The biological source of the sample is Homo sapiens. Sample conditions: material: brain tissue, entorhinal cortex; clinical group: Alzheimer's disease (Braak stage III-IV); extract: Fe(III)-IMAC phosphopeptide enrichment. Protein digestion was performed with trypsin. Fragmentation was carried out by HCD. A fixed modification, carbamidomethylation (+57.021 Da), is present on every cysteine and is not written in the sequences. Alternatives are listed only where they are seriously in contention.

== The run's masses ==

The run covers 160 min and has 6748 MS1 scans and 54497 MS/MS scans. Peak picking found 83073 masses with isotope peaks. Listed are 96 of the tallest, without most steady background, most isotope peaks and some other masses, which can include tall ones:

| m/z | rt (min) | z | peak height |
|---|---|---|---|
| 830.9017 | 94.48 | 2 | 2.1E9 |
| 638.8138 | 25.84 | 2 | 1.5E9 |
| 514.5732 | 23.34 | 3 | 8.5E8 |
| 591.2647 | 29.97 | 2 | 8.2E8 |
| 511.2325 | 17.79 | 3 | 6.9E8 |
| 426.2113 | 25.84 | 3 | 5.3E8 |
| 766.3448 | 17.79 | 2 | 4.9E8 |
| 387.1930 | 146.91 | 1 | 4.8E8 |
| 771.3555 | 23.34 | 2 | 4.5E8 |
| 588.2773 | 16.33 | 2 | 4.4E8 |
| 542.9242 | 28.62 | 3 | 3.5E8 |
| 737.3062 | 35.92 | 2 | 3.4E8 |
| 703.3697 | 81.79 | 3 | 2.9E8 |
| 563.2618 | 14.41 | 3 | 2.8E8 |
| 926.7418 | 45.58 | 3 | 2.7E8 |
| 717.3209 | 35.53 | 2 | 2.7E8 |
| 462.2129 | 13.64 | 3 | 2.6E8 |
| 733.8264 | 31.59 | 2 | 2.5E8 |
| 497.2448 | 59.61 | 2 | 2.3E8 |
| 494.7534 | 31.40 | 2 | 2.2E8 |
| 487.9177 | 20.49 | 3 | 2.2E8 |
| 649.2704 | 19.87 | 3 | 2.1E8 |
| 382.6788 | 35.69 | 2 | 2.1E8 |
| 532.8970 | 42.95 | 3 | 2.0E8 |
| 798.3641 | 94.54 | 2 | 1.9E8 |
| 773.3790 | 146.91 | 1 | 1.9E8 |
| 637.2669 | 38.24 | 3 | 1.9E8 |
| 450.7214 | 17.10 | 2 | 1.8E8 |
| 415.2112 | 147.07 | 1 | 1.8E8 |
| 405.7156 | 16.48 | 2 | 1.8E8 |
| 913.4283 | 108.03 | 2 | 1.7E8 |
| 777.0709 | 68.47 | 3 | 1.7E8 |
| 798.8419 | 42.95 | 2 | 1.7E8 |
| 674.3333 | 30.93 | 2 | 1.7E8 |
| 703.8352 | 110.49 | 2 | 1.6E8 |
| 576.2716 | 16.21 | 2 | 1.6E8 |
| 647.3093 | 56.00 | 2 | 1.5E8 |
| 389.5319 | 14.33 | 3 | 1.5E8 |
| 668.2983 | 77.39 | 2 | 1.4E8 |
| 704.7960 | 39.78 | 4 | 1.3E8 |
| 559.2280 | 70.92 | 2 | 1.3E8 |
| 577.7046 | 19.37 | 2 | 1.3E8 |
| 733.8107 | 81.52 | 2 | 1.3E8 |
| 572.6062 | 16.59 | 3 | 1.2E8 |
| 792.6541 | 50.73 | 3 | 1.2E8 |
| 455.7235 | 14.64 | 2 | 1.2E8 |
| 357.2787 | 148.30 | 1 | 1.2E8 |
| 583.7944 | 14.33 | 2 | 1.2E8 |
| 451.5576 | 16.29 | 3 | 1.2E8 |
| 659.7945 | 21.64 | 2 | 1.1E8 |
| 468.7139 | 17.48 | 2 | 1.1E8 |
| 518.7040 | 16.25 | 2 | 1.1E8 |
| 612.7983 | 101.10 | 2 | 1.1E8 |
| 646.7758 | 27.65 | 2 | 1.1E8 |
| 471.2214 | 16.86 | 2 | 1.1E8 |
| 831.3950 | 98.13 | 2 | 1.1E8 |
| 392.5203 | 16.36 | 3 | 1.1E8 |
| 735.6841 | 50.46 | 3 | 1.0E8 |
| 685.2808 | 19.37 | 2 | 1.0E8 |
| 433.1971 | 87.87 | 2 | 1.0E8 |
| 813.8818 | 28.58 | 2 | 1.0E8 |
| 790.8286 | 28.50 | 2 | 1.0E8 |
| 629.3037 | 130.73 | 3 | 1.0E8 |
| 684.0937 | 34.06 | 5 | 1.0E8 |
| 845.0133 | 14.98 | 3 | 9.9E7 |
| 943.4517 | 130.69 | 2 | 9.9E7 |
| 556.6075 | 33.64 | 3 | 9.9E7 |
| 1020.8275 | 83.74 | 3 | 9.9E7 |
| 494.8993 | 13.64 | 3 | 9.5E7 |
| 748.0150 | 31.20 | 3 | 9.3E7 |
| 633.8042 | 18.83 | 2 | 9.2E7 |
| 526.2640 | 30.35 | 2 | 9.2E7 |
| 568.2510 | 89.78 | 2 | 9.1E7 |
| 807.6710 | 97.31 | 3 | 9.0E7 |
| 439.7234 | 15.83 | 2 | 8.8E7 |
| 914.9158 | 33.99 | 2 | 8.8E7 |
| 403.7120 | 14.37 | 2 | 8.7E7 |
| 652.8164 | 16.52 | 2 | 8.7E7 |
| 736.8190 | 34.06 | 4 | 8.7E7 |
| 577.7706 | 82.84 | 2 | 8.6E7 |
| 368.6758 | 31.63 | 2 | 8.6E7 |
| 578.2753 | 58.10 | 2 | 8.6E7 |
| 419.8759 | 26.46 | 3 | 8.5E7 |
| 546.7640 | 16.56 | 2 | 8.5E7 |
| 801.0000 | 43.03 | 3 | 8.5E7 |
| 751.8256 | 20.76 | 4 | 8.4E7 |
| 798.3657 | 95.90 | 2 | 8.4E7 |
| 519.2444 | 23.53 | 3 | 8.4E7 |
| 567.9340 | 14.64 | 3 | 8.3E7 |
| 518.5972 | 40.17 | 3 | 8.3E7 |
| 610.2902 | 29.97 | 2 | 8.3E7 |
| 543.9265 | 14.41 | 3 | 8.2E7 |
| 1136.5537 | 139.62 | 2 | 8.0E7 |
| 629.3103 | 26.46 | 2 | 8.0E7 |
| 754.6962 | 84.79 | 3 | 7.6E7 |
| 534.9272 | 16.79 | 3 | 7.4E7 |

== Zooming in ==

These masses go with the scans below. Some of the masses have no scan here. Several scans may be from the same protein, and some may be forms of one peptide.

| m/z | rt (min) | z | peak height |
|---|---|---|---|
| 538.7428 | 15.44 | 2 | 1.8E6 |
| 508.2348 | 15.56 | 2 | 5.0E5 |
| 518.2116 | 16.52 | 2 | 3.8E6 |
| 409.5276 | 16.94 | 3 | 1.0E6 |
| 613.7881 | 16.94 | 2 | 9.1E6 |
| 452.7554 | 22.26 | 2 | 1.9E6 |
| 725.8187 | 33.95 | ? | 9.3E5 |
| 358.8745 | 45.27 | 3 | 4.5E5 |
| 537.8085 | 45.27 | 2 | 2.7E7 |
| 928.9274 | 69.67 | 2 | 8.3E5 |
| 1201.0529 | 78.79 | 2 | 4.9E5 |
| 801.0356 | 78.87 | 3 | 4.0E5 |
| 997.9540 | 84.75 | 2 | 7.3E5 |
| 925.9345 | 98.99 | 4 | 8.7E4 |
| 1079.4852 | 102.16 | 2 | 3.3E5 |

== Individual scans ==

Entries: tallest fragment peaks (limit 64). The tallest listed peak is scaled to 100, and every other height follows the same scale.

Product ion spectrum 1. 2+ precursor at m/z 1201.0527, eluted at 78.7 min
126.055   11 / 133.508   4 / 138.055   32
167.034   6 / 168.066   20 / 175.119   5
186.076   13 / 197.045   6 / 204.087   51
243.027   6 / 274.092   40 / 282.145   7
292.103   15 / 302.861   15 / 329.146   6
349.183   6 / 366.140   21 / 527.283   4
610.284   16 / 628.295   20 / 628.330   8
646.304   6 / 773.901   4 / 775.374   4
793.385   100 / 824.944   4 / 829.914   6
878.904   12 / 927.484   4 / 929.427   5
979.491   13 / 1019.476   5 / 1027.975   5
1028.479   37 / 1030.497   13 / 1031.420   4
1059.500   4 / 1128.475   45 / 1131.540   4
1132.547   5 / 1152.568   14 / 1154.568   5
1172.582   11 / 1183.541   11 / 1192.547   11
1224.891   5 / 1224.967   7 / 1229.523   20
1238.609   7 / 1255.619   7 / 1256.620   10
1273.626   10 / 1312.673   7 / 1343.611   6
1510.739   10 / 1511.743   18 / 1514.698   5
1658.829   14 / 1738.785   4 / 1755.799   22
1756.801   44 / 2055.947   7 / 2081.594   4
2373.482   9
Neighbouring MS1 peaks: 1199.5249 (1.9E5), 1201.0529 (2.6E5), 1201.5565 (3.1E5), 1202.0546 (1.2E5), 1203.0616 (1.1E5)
Peak assignments: 175.119 = y1+ | 349.183 = y3+ | 793.385 = y7+ | 1031.420 = y9+ | 1128.475 = y10+ | 1229.523 = y11+ | 1514.698 = y14+ | 1755.799 = y17+ | 1027.975 = y20++ | 646.304 = b7+ | 1059.500 = b12+ | 1172.582 = b13+ | 1273.626 = b14+ | 775.374 = y7-H2O+ | 1030.497 = y10-H3PO4+ | 1131.540 = y11-H3PO4+ | 1738.785 = y17-NH3+ | 329.146 = b4-H2O+ | 628.295 = b7-H2O+ | 1154.568 = b13-H2O+ | 1255.619 = b14-H2O+ | 1510.739 = b17-H3PO4+ | 1192.547 = precursor-NH3++ | 282.145 = int PPS | 527.283 = int PGSTAI | 1132.547 = y11-H3PO4+ iso1 | 1256.620 = b14-H2O+ iso1 | 1756.801 = y17+ iso1
Best hit: GTSTPTTPGSTAITPGT[Phospho]PPSYSSR
Assignment confidence: 90%

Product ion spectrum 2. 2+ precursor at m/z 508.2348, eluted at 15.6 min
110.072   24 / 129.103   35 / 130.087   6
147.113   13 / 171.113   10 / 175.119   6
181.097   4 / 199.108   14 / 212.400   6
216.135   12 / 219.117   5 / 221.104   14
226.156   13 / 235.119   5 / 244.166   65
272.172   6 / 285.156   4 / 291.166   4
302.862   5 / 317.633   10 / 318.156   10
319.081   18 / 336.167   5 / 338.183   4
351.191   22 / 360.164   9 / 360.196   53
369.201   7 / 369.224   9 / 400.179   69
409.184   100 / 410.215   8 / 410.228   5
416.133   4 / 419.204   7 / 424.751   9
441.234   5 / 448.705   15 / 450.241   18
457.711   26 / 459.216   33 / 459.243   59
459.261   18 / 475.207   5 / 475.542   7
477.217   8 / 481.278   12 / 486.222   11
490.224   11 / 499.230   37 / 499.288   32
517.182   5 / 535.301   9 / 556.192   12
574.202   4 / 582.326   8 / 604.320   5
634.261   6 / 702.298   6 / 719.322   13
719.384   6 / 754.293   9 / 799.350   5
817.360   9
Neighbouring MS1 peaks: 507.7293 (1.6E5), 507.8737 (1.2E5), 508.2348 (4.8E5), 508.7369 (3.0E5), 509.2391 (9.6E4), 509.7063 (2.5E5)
Peak assignments: 147.113 = y1+ | 244.166 = y2+ | 499.288 = y5+ | 817.360 = y7+ | 409.184 = y7++ | 457.711 = y8++ | 199.108 = b2+ | 336.167 = b3+ | 517.182 = b4+ | 129.103 = y1-H2O+ | 130.087 = y1-NH3+ | 226.156 = y2-H2O+ | 481.278 = y5-H2O+ | 582.326 = y6-H3PO4+ | 719.384 = y7-H3PO4+ | 799.350 = y7-H2O+ | 360.196 = y7-H3PO4++ | 400.179 = y7-H2O++ | 448.705 = y8-H2O++ | 181.097 = b2-H2O+ | 318.156 = b3-H2O+ | 419.204 = b4-H3PO4+ | 754.293 = b7-H2O+ | 171.113 = a2+ | 459.243 = precursor-H3PO4++ | 499.230 = precursor-H2O++ | 235.119 = int PH | 319.081 = int HT[Phospho] | 416.133 = int PHT[Phospho] | 110.072 = Imm-H
Best hit: TPHT[Phospho]PGTPK
Assignment confidence: 99%

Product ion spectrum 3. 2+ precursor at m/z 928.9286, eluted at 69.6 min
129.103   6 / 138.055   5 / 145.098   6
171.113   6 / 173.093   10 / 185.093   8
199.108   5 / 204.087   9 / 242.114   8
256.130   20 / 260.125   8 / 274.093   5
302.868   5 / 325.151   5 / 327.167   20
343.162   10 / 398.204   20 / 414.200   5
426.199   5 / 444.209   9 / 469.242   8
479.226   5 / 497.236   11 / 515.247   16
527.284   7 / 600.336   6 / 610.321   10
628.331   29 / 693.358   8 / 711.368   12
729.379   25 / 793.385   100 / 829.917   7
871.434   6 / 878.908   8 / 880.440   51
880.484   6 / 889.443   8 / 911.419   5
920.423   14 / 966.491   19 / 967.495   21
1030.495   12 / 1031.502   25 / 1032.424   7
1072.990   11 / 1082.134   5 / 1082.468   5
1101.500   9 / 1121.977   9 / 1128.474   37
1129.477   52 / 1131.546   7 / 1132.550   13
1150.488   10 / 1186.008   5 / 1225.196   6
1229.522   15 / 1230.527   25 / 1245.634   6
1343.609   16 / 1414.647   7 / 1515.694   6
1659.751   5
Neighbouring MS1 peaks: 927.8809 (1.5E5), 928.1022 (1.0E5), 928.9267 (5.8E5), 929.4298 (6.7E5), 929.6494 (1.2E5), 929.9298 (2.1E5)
Against scan 1, this peptide measures about 544.25 Da lighter. Shared peaks include scan 1's y7+, y10+ and y11+. Shifted by that mass: that scan's b12+ to 515.247 (b6+ here), b13+ to 628.331 (b7+ here), b14+ to 729.379 (b8+ here).
Peak assignments: 793.385 = y7+ | 1128.474 = y10+ | 1229.522 = y11+ | 199.108 = b2+ | 256.130 = b3+ | 343.162 = b4+ | 444.209 = b5+ | 515.247 = b6+ | 628.331 = b7+ | 729.379 = b8+ | 1030.495 = y10-H3PO4+ | 1131.546 = y11-H3PO4+ | 325.151 = b4-H2O+ | 426.199 = b5-H2O+ | 497.236 = b6-H2O+ | 610.321 = b7-H2O+ | 711.368 = b8-H2O+ | 966.491 = b11-H3PO4+ | 171.113 = a2+ | 600.336 = a7+ | 145.098 = int TA-CO | 173.093 = int TA | 185.093 = int PS | 242.114 = int PGS | 260.125 = int STA | 414.200 = int PGSTA | 527.284 = int PGSTAI | 967.495 = b11-H3PO4+ iso1 | 1129.477 = y10+ iso1
Best hit: TPGSTAITPGT[Phospho]PPSYSSR
Assignment confidence: 90%

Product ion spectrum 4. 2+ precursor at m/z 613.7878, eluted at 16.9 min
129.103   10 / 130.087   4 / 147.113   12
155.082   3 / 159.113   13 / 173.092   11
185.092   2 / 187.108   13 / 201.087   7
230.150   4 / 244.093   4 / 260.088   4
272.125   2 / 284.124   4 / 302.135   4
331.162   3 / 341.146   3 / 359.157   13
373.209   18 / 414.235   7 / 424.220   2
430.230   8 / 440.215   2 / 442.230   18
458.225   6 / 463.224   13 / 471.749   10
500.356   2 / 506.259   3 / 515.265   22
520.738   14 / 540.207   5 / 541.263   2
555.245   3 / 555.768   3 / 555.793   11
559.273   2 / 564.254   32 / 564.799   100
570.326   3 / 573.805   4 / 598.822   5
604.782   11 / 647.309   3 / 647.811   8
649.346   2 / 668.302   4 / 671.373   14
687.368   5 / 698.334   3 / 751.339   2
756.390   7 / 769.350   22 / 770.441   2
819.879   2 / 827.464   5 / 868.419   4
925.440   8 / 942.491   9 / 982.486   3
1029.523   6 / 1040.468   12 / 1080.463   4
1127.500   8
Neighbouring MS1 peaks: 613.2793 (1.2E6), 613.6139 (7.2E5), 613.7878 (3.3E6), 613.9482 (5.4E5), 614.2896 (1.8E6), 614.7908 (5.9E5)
Peak assignments: 147.113 = y1+ | 373.209 = y3+ | 540.207 = y4+ | 668.302 = y5+ | 769.350 = y6+ | 868.419 = y7+ | 925.440 = y8+ | 463.224 = y8++ | 1040.468 = y9+ | 520.738 = y9++ | 1127.500 = y10+ | 564.254 = y10++ | 187.108 = b2+ | 302.135 = b3+ | 359.157 = b4+ | 458.225 = b5+ | 559.273 = b6+ | 687.368 = b7+ | 1080.463 = b10+ | 129.103 = y1-H2O+ | 130.087 = y1-NH3+ | 442.230 = y4-H3PO4+ | 570.326 = y5-H3PO4+ | 671.373 = y6-H3PO4+ | 751.339 = y6-H2O+ | 770.441 = y7-H3PO4+ | 827.464 = y8-H3PO4+ | 414.235 = y8-H3PO4++ | 942.491 = y9-H3PO4+ | 471.749 = y9-H3PO4++ | 1029.523 = y10-H3PO4+ | 515.265 = y10-H3PO4++ | 555.245 = y10-H2O++ | 284.124 = b3-H2O+ | 341.146 = b4-H2O+ | 440.215 = b5-H2O+ | 541.263 = b6-H2O+ | 756.390 = b8-H3PO4+ | 982.486 = b10-H3PO4+ | 159.113 = a2+ | 331.162 = a4+ | 430.230 = a5+ | 564.799 = precursor-H3PO4++ | 604.782 = precursor-H2O++ | 230.150 = int TK | 260.088 = int SDG | 272.125 = int DGV
Best hit: VSDGVTKS[Phospho]PEK
Assignment confidence: 99%

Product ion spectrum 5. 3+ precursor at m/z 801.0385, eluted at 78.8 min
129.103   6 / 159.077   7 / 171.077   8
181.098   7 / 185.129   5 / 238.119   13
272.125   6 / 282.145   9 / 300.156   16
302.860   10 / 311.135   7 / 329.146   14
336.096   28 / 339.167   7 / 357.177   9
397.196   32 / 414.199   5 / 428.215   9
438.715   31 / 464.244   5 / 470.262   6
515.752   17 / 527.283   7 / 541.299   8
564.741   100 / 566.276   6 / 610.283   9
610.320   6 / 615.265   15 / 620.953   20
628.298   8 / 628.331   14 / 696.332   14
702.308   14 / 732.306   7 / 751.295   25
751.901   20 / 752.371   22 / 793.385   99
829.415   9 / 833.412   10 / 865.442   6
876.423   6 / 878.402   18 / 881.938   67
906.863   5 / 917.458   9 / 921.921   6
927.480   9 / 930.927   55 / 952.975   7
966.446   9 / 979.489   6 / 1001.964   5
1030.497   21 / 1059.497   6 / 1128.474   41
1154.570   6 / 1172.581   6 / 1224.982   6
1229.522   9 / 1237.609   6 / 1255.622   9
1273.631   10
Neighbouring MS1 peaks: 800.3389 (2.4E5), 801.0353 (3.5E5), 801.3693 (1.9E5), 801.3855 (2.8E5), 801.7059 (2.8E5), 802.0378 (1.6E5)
Same neutral mass as scan 1, at another charge and at about the same time. Shared peaks include that scan's b12+, b13+, b14+, y7+, y10+ and y11+.
Peak assignments: 696.332 = y6+ | 793.385 = y7+ | 397.196 = y7++ | 1128.474 = y10+ | 564.741 = y10++ | 1229.522 = y11+ | 615.265 = y11++ | 878.402 = y17++ | 159.077 = b2+ | 1059.497 = b12+ | 1172.581 = b13+ | 1273.631 = b14+ | 876.423 = y8-H3PO4+ | 438.715 = y8-H3PO4++ | 1030.497 = y10-H3PO4+ | 515.752 = y10-H3PO4++ | 566.276 = y11-H3PO4++ | 752.371 = y15-H3PO4++ | 829.415 = y17-H3PO4++ | 329.146 = b4-H2O+ | 628.298 = b7-H2O+ | 1154.570 = b13-H2O+ | 1255.622 = b14-H2O+ | 185.129 = int AI | 282.145 = int PPS | 300.156 = int TPT | 336.096 = int PGT[Phospho] | 357.177 = int TTPG | 414.199 = int PGSTA | 527.283 = int PGSTAI
Best hit: GTSTPTTPGSTAITPGT[Phospho]PPSYSSR
Assignment confidence: 90%

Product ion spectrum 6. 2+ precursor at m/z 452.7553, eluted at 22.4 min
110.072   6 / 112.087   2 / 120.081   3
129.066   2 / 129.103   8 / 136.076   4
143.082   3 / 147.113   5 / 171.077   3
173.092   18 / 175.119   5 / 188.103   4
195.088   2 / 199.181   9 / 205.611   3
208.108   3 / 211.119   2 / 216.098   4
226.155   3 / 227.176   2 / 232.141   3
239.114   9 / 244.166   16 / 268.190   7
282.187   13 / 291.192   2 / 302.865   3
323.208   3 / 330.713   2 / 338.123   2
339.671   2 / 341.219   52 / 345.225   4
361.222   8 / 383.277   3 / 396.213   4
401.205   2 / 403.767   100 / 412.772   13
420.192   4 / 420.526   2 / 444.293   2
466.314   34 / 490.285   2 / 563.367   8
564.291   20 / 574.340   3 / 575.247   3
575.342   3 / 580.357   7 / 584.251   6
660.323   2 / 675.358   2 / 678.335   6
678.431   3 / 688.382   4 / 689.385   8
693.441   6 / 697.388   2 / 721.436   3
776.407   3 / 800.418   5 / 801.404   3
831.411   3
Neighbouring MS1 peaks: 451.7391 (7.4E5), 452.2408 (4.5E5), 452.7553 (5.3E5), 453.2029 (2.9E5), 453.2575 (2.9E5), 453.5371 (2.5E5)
Peak assignments: 147.113 = y1+ | 244.166 = y2+ | 341.219 = y3+ | 678.335 = y5+ | 339.671 = y5++ | 396.213 = y6++ | 227.176 = b2+ | 383.277 = b3+ | 564.291 = b4+ | 129.103 = y1-H2O+ | 226.155 = y2-H2O+ | 323.208 = y3-H2O+ | 580.357 = y5-H3PO4+ | 660.323 = y5-H2O+ | 693.441 = y6-H3PO4+ | 466.314 = b4-H3PO4+ | 563.367 = b5-H3PO4+ | 282.187 = b5-H3PO4++ | 330.713 = b6-H3PO4++ | 199.181 = a2+ | 403.767 = precursor-H3PO4++ | 338.123 = int RT[Phospho] | 112.087 = Imm-R-NH3
Best hit: IIRT[Phospho]PPK
Assignment confidence: 99%

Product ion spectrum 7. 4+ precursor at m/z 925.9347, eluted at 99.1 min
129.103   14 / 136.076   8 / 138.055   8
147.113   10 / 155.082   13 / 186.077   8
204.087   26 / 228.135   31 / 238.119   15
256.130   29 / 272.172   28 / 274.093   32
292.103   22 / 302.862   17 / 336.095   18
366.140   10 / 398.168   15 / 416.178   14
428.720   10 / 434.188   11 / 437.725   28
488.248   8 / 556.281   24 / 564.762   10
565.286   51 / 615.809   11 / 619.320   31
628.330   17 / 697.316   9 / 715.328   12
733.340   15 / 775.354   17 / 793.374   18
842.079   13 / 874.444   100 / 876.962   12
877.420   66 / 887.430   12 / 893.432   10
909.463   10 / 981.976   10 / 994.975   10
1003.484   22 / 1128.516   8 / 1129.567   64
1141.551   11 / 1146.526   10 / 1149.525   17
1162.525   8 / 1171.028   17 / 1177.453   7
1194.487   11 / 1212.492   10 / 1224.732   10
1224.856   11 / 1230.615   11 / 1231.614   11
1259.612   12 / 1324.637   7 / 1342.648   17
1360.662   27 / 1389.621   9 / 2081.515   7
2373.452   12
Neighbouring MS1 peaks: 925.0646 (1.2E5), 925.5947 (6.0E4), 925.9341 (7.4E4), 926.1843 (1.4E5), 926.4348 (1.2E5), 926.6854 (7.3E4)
Peak assignments: 272.172 = y2+ | 619.320 = y5+ | 874.444 = y8+ | 437.725 = y8++ | 488.248 = y9++ | 1129.567 = y11+ | 565.286 = y11++ | 1230.615 = y12+ | 615.809 = y12++ | 434.188 = b5+ | 733.340 = b8+ | 1146.526 = b13+ | 1259.612 = b14+ | 1360.662 = b15+ | 428.720 = y8-H2O++ | 556.281 = y11-H2O++ | 416.178 = b5-H2O+ | 715.328 = b8-H2O+ | 1128.516 = b13-H2O+ | 1342.648 = b15-H2O+ | 1231.614 = a14+ | 155.082 = int PG | 238.119 = int TPG-H2O | 256.130 = int TPG | 336.095 = int PGT[Phospho] | 136.076 = Imm-Y
Best hit: SGTSTPTTPGSTAITPGT[Phospho]PPSYSSRTPGTPGTPSYPR isolated at M+1
Assignment confidence: 50%
Next best: SGTSTPTTPGSTAITPGTPPS[Phospho]YSSRTPGTPGTPSYPR isolated at M+1 (prob. 15%); SGTSTPTTPGSTAITPGTPPSYS[Phospho]SRTPGTPGTPSYPR isolated at M+1 (prob. 10%); SGTSTPTTPGSTAITPGTPPSYSS[Phospho]RTPGTPGTPSYPR isolated at M+1 (prob. 5%)
The site of the modification is ambiguous.

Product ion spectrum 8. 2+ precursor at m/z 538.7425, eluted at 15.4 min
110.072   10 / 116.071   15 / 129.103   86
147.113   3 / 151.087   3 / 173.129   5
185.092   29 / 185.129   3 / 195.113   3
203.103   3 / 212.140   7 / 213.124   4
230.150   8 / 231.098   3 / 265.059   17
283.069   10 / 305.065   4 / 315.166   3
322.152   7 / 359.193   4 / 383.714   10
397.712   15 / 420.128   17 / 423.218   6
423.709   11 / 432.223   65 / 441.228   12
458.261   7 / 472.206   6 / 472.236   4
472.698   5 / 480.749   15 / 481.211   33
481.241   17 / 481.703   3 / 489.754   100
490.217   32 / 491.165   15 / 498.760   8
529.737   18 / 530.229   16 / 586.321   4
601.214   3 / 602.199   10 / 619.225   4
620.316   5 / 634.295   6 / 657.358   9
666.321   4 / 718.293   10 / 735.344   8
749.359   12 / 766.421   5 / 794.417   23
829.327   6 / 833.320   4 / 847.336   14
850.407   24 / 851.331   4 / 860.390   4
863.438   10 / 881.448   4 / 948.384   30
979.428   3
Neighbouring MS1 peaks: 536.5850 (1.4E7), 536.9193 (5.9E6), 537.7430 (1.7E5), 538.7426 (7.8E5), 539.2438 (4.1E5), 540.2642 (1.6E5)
Peak assignments: 116.071 = y1+ | 283.069 = y2+ | 420.128 = y3+ | 491.165 = y4+ | 619.225 = y5+ | 718.293 = y6+ | 847.336 = y7+ | 948.384 = y8+ | 230.150 = b2+ | 359.193 = b3+ | 458.261 = b4+ | 586.321 = b5+ | 657.358 = b6+ | 794.417 = b7+ | 397.712 = b7++ | 481.211 = b8++ | 185.092 = y2-H3PO4+ | 265.059 = y2-H2O+ | 322.152 = y3-H3PO4+ | 601.214 = y5-H2O+ | 602.199 = y5-NH3+ | 620.316 = y6-H3PO4+ | 749.359 = y7-H3PO4+ | 829.327 = y7-H2O+ | 850.407 = y8-H3PO4+ | 212.140 = b2-H2O+ | 213.124 = b2-NH3+ | 863.438 = b8-H3PO4+ | 432.223 = b8-H3PO4++ | 472.206 = b8-H2O++ | 472.698 = b8-NH3++ | 766.421 = a7+ | 489.754 = precursor-H3PO4++ | 529.737 = precursor-H2O++ | 530.229 = precursor-NH3++ | 203.103 = int TE-CO | 231.098 = int TE | 305.065 = int HS[Phospho] | 110.072 = Imm-H
Best hit: KTEVQAHS[Phospho]P
Assignment confidence: 99%

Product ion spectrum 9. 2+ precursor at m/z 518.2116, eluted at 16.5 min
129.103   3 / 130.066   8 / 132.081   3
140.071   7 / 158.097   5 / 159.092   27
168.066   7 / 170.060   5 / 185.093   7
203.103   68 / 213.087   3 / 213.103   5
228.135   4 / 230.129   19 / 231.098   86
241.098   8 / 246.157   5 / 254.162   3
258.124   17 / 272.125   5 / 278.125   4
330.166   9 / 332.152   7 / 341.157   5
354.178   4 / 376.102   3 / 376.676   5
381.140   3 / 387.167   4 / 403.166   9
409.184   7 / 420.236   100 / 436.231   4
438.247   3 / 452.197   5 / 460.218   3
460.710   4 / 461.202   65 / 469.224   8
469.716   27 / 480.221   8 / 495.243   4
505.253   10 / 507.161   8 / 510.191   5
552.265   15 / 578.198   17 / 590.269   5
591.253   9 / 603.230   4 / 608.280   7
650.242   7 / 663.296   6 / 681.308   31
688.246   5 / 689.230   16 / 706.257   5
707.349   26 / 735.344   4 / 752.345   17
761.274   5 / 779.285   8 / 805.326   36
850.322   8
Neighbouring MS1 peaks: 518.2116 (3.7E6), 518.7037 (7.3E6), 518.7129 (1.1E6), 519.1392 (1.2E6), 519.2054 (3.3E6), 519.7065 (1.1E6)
Peak assignments: 203.103 = y2+ | 507.161 = y4+ | 578.198 = y5+ | 706.257 = y6+ | 805.326 = y7+ | 403.166 = y7++ | 231.098 = b2+ | 330.166 = b3+ | 185.093 = y2-H2O+ | 272.125 = y3-H3PO4+ | 409.184 = y4-H3PO4+ | 480.221 = y5-H3PO4+ | 608.280 = y6-H3PO4+ | 688.246 = y6-H2O+ | 689.230 = y6-NH3+ | 707.349 = y7-H3PO4+ | 354.178 = y7-H3PO4++ | 213.087 = b2-H2O+ | 735.344 = b7-H3PO4+ | 469.224 = precursor-H3PO4++ | 376.102 = int AHS[Phospho] | 436.231 = int VQAH
Best hit: TEVQAHS[Phospho]PS
Assignment confidence: 98%

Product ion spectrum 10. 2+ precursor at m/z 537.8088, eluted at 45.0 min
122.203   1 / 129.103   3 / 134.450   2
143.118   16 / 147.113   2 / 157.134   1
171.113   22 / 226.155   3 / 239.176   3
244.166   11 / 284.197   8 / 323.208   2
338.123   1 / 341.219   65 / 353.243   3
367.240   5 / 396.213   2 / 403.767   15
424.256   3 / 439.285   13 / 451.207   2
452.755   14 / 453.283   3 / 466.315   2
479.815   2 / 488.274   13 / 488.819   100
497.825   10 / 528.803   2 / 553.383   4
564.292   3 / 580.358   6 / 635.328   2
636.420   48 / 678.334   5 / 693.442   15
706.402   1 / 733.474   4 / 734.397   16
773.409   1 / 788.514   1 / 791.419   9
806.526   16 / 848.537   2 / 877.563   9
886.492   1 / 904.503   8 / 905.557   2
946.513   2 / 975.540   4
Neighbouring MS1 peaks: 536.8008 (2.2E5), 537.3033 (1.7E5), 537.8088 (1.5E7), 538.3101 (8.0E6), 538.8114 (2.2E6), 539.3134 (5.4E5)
Compared with scan 6, the neutral mass is about 170.11 Da heavier. Shared peaks include scan 6's y1+, y2+, y3+, y5+ and y6++. Shifted by that mass: that scan's b3+ to 553.383 (b5+ here), b4+ to 734.397 (b6+ here).
Peak assignments: 147.113 = y1+ | 244.166 = y2+ | 341.219 = y3+ | 678.334 = y5+ | 791.419 = y6+ | 396.213 = y6++ | 904.503 = y7+ | 452.755 = y7++ | 975.540 = y8+ | 488.274 = y8++ | 171.113 = b2+ | 284.197 = b3+ | 553.383 = b5+ | 734.397 = b6+ | 129.103 = y1-H2O+ | 226.155 = y2-H2O+ | 323.208 = y3-H2O+ | 424.256 = y4-H3PO4+ | 580.358 = y5-H3PO4+ | 693.442 = y6-H3PO4+ | 773.409 = y6-H2O+ | 806.526 = y7-H3PO4+ | 886.492 = y7-H2O+ | 403.767 = y7-H3PO4++ | 877.563 = y8-H3PO4+ | 439.285 = y8-H3PO4++ | 636.420 = b6-H3PO4+ | 733.474 = b7-H3PO4+ | 367.240 = b7-H3PO4++ | 143.118 = a2+ | 706.402 = a6+ | 488.819 = precursor-H3PO4++ | 528.803 = precursor-H2O++ | 338.123 = int RT[Phospho] | 451.207 = int IRT[Phospho] | 564.292 = int IIRT[Phospho]
Best hit: VAIIRT[Phospho]PPK
Assignment confidence: 99%

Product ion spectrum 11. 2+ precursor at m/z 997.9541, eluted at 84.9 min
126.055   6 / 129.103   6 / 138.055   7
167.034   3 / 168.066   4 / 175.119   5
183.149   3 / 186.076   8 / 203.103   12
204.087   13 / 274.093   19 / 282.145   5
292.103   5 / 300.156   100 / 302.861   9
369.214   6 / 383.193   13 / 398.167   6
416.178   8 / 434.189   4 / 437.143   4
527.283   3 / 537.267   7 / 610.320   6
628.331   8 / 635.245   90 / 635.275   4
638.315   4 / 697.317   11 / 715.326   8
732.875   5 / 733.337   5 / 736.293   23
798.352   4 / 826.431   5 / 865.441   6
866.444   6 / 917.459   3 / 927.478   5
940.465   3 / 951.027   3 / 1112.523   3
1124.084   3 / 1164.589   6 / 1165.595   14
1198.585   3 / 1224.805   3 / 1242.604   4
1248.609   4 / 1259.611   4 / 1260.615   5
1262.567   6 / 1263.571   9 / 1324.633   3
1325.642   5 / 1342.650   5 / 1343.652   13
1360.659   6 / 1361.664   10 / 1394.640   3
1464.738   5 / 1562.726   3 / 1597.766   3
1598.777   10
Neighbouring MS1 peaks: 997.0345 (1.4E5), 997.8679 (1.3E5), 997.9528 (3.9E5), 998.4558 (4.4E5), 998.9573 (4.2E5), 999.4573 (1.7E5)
Peak assignments: 203.103 = y2+ | 300.156 = y3+ | 635.245 = y6+ | 736.293 = y7+ | 1262.567 = y13+ | 434.189 = b5+ | 733.337 = b8+ | 1259.611 = b14+ | 1360.659 = b15+ | 282.145 = y3-H2O+ | 383.193 = y4-H3PO4+ | 537.267 = y6-H3PO4+ | 638.315 = y7-H3PO4+ | 1164.589 = y13-H3PO4+ | 416.178 = b5-H2O+ | 715.326 = b8-H2O+ | 1342.650 = b15-H2O+ | 1597.766 = b18-H3PO4+ | 369.214 = int ITPG | 437.143 = int TPGT[Phospho] | 527.283 = int PGSTAI | 1260.615 = b14+ iso1 | 1263.571 = y13+ iso1
Best hit: SGTSTPTTPGSTAITPGT[Phospho]PPS
Assignment confidence: 90%

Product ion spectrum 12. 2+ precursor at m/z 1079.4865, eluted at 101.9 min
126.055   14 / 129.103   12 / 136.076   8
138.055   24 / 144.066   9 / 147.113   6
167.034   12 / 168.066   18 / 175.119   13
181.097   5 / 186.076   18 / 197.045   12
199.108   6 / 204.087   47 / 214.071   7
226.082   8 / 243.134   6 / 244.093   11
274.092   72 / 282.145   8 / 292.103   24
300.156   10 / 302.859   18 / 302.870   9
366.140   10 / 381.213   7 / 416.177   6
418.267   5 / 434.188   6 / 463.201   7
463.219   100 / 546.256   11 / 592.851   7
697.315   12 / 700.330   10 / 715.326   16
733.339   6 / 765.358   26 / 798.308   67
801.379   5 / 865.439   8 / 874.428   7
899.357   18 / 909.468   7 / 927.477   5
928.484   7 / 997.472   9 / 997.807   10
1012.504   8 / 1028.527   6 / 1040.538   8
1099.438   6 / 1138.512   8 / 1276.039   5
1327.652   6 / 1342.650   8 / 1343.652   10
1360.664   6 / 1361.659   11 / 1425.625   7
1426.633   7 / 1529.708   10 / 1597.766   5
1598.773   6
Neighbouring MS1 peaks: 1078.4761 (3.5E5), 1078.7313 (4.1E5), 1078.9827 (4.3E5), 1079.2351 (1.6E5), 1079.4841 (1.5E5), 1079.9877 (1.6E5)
Compared with scan 11, the neutral mass is about 163.06 Da heavier. The peaks in common include scan 11's b5+, b8+ and b15+. Moved by the same mass: that scan's y3+ to 463.219 (y4+ here), y6+ to 798.308 (y7+ here), y7+ to 899.357 (y8+ here), y13+ to 1425.625 (y14+ here).
Peak assignments: 463.219 = y4+ | 798.308 = y7+ | 899.357 = y8+ | 1425.625 = y14+ | 434.188 = b5+ | 733.339 = b8+ | 1360.664 = b15+ | 546.256 = y5-H3PO4+ | 700.330 = y7-H3PO4+ | 801.379 = y8-H3PO4+ | 1327.652 = y14-H3PO4+ | 416.177 = b5-H2O+ | 715.326 = b8-H2O+ | 1342.650 = b15-H2O+ | 1597.766 = b18-H3PO4+ | 282.145 = int PPS | 300.156 = int TPT | 136.076 = Imm-Y | 1343.652 = b15-H2O+ iso1 | 1426.633 = y14+ iso1 | 1598.773 = b18-H3PO4+ iso1
Best hit: SGTSTPTTPGSTAITPGT[Phospho]PPSY
Assignment confidence: 90%

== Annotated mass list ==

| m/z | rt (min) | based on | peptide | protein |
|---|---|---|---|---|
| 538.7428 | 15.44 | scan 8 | KTEVQAHS[Phospho]P | MAP2 |
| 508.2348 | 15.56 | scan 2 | TPHT[Phospho]PGTPK | MAP2 |
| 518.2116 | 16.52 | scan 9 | TEVQAHS[Phospho]PS | MAP2 |
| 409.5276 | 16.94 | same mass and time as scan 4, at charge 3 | VSDGVTKS[Phospho]PEK | MAP2 |
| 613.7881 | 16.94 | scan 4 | VSDGVTKS[Phospho]PEK | MAP2 |
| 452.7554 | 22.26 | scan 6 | IIRT[Phospho]PPK | MAP2 |
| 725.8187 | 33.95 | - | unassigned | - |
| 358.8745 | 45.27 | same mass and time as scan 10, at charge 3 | VAIIRT[Phospho]PPK | MAP2 |
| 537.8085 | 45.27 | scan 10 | VAIIRT[Phospho]PPK | MAP2 |
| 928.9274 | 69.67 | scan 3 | TPGSTAITPGT[Phospho]PPSYSSR | MAP2 |
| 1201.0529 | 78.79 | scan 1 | GTSTPTTPGSTAITPGT[Phospho]PPSYSSR | MAP2 |
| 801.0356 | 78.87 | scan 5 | GTSTPTTPGSTAITPGT[Phospho]PPSYSSR | MAP2 |
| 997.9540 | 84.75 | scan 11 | SGTSTPTTPGSTAITPGT[Phospho]PPS | MAP2 |
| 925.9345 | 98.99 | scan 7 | SGTSTPTTPGSTAITPGT[Phospho]PPSYSSRTPGTPGTPSYPR isolated at M+1 (site uncertain) | MAP2 |
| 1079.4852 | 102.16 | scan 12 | SGTSTPTTPGSTAITPGT[Phospho]PPSY | MAP2 |

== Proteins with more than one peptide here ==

- Scans 1, 2, 3, 4, 5, 6, 7, 8, 9, 10, 11 and 12: 11 peptides of Microtubule-associated protein 2 (MAP2, P11137). These scans cover residues 1473-1482, 1527-1537, 1588-1633 and 1644-1652 of its 1827 residues.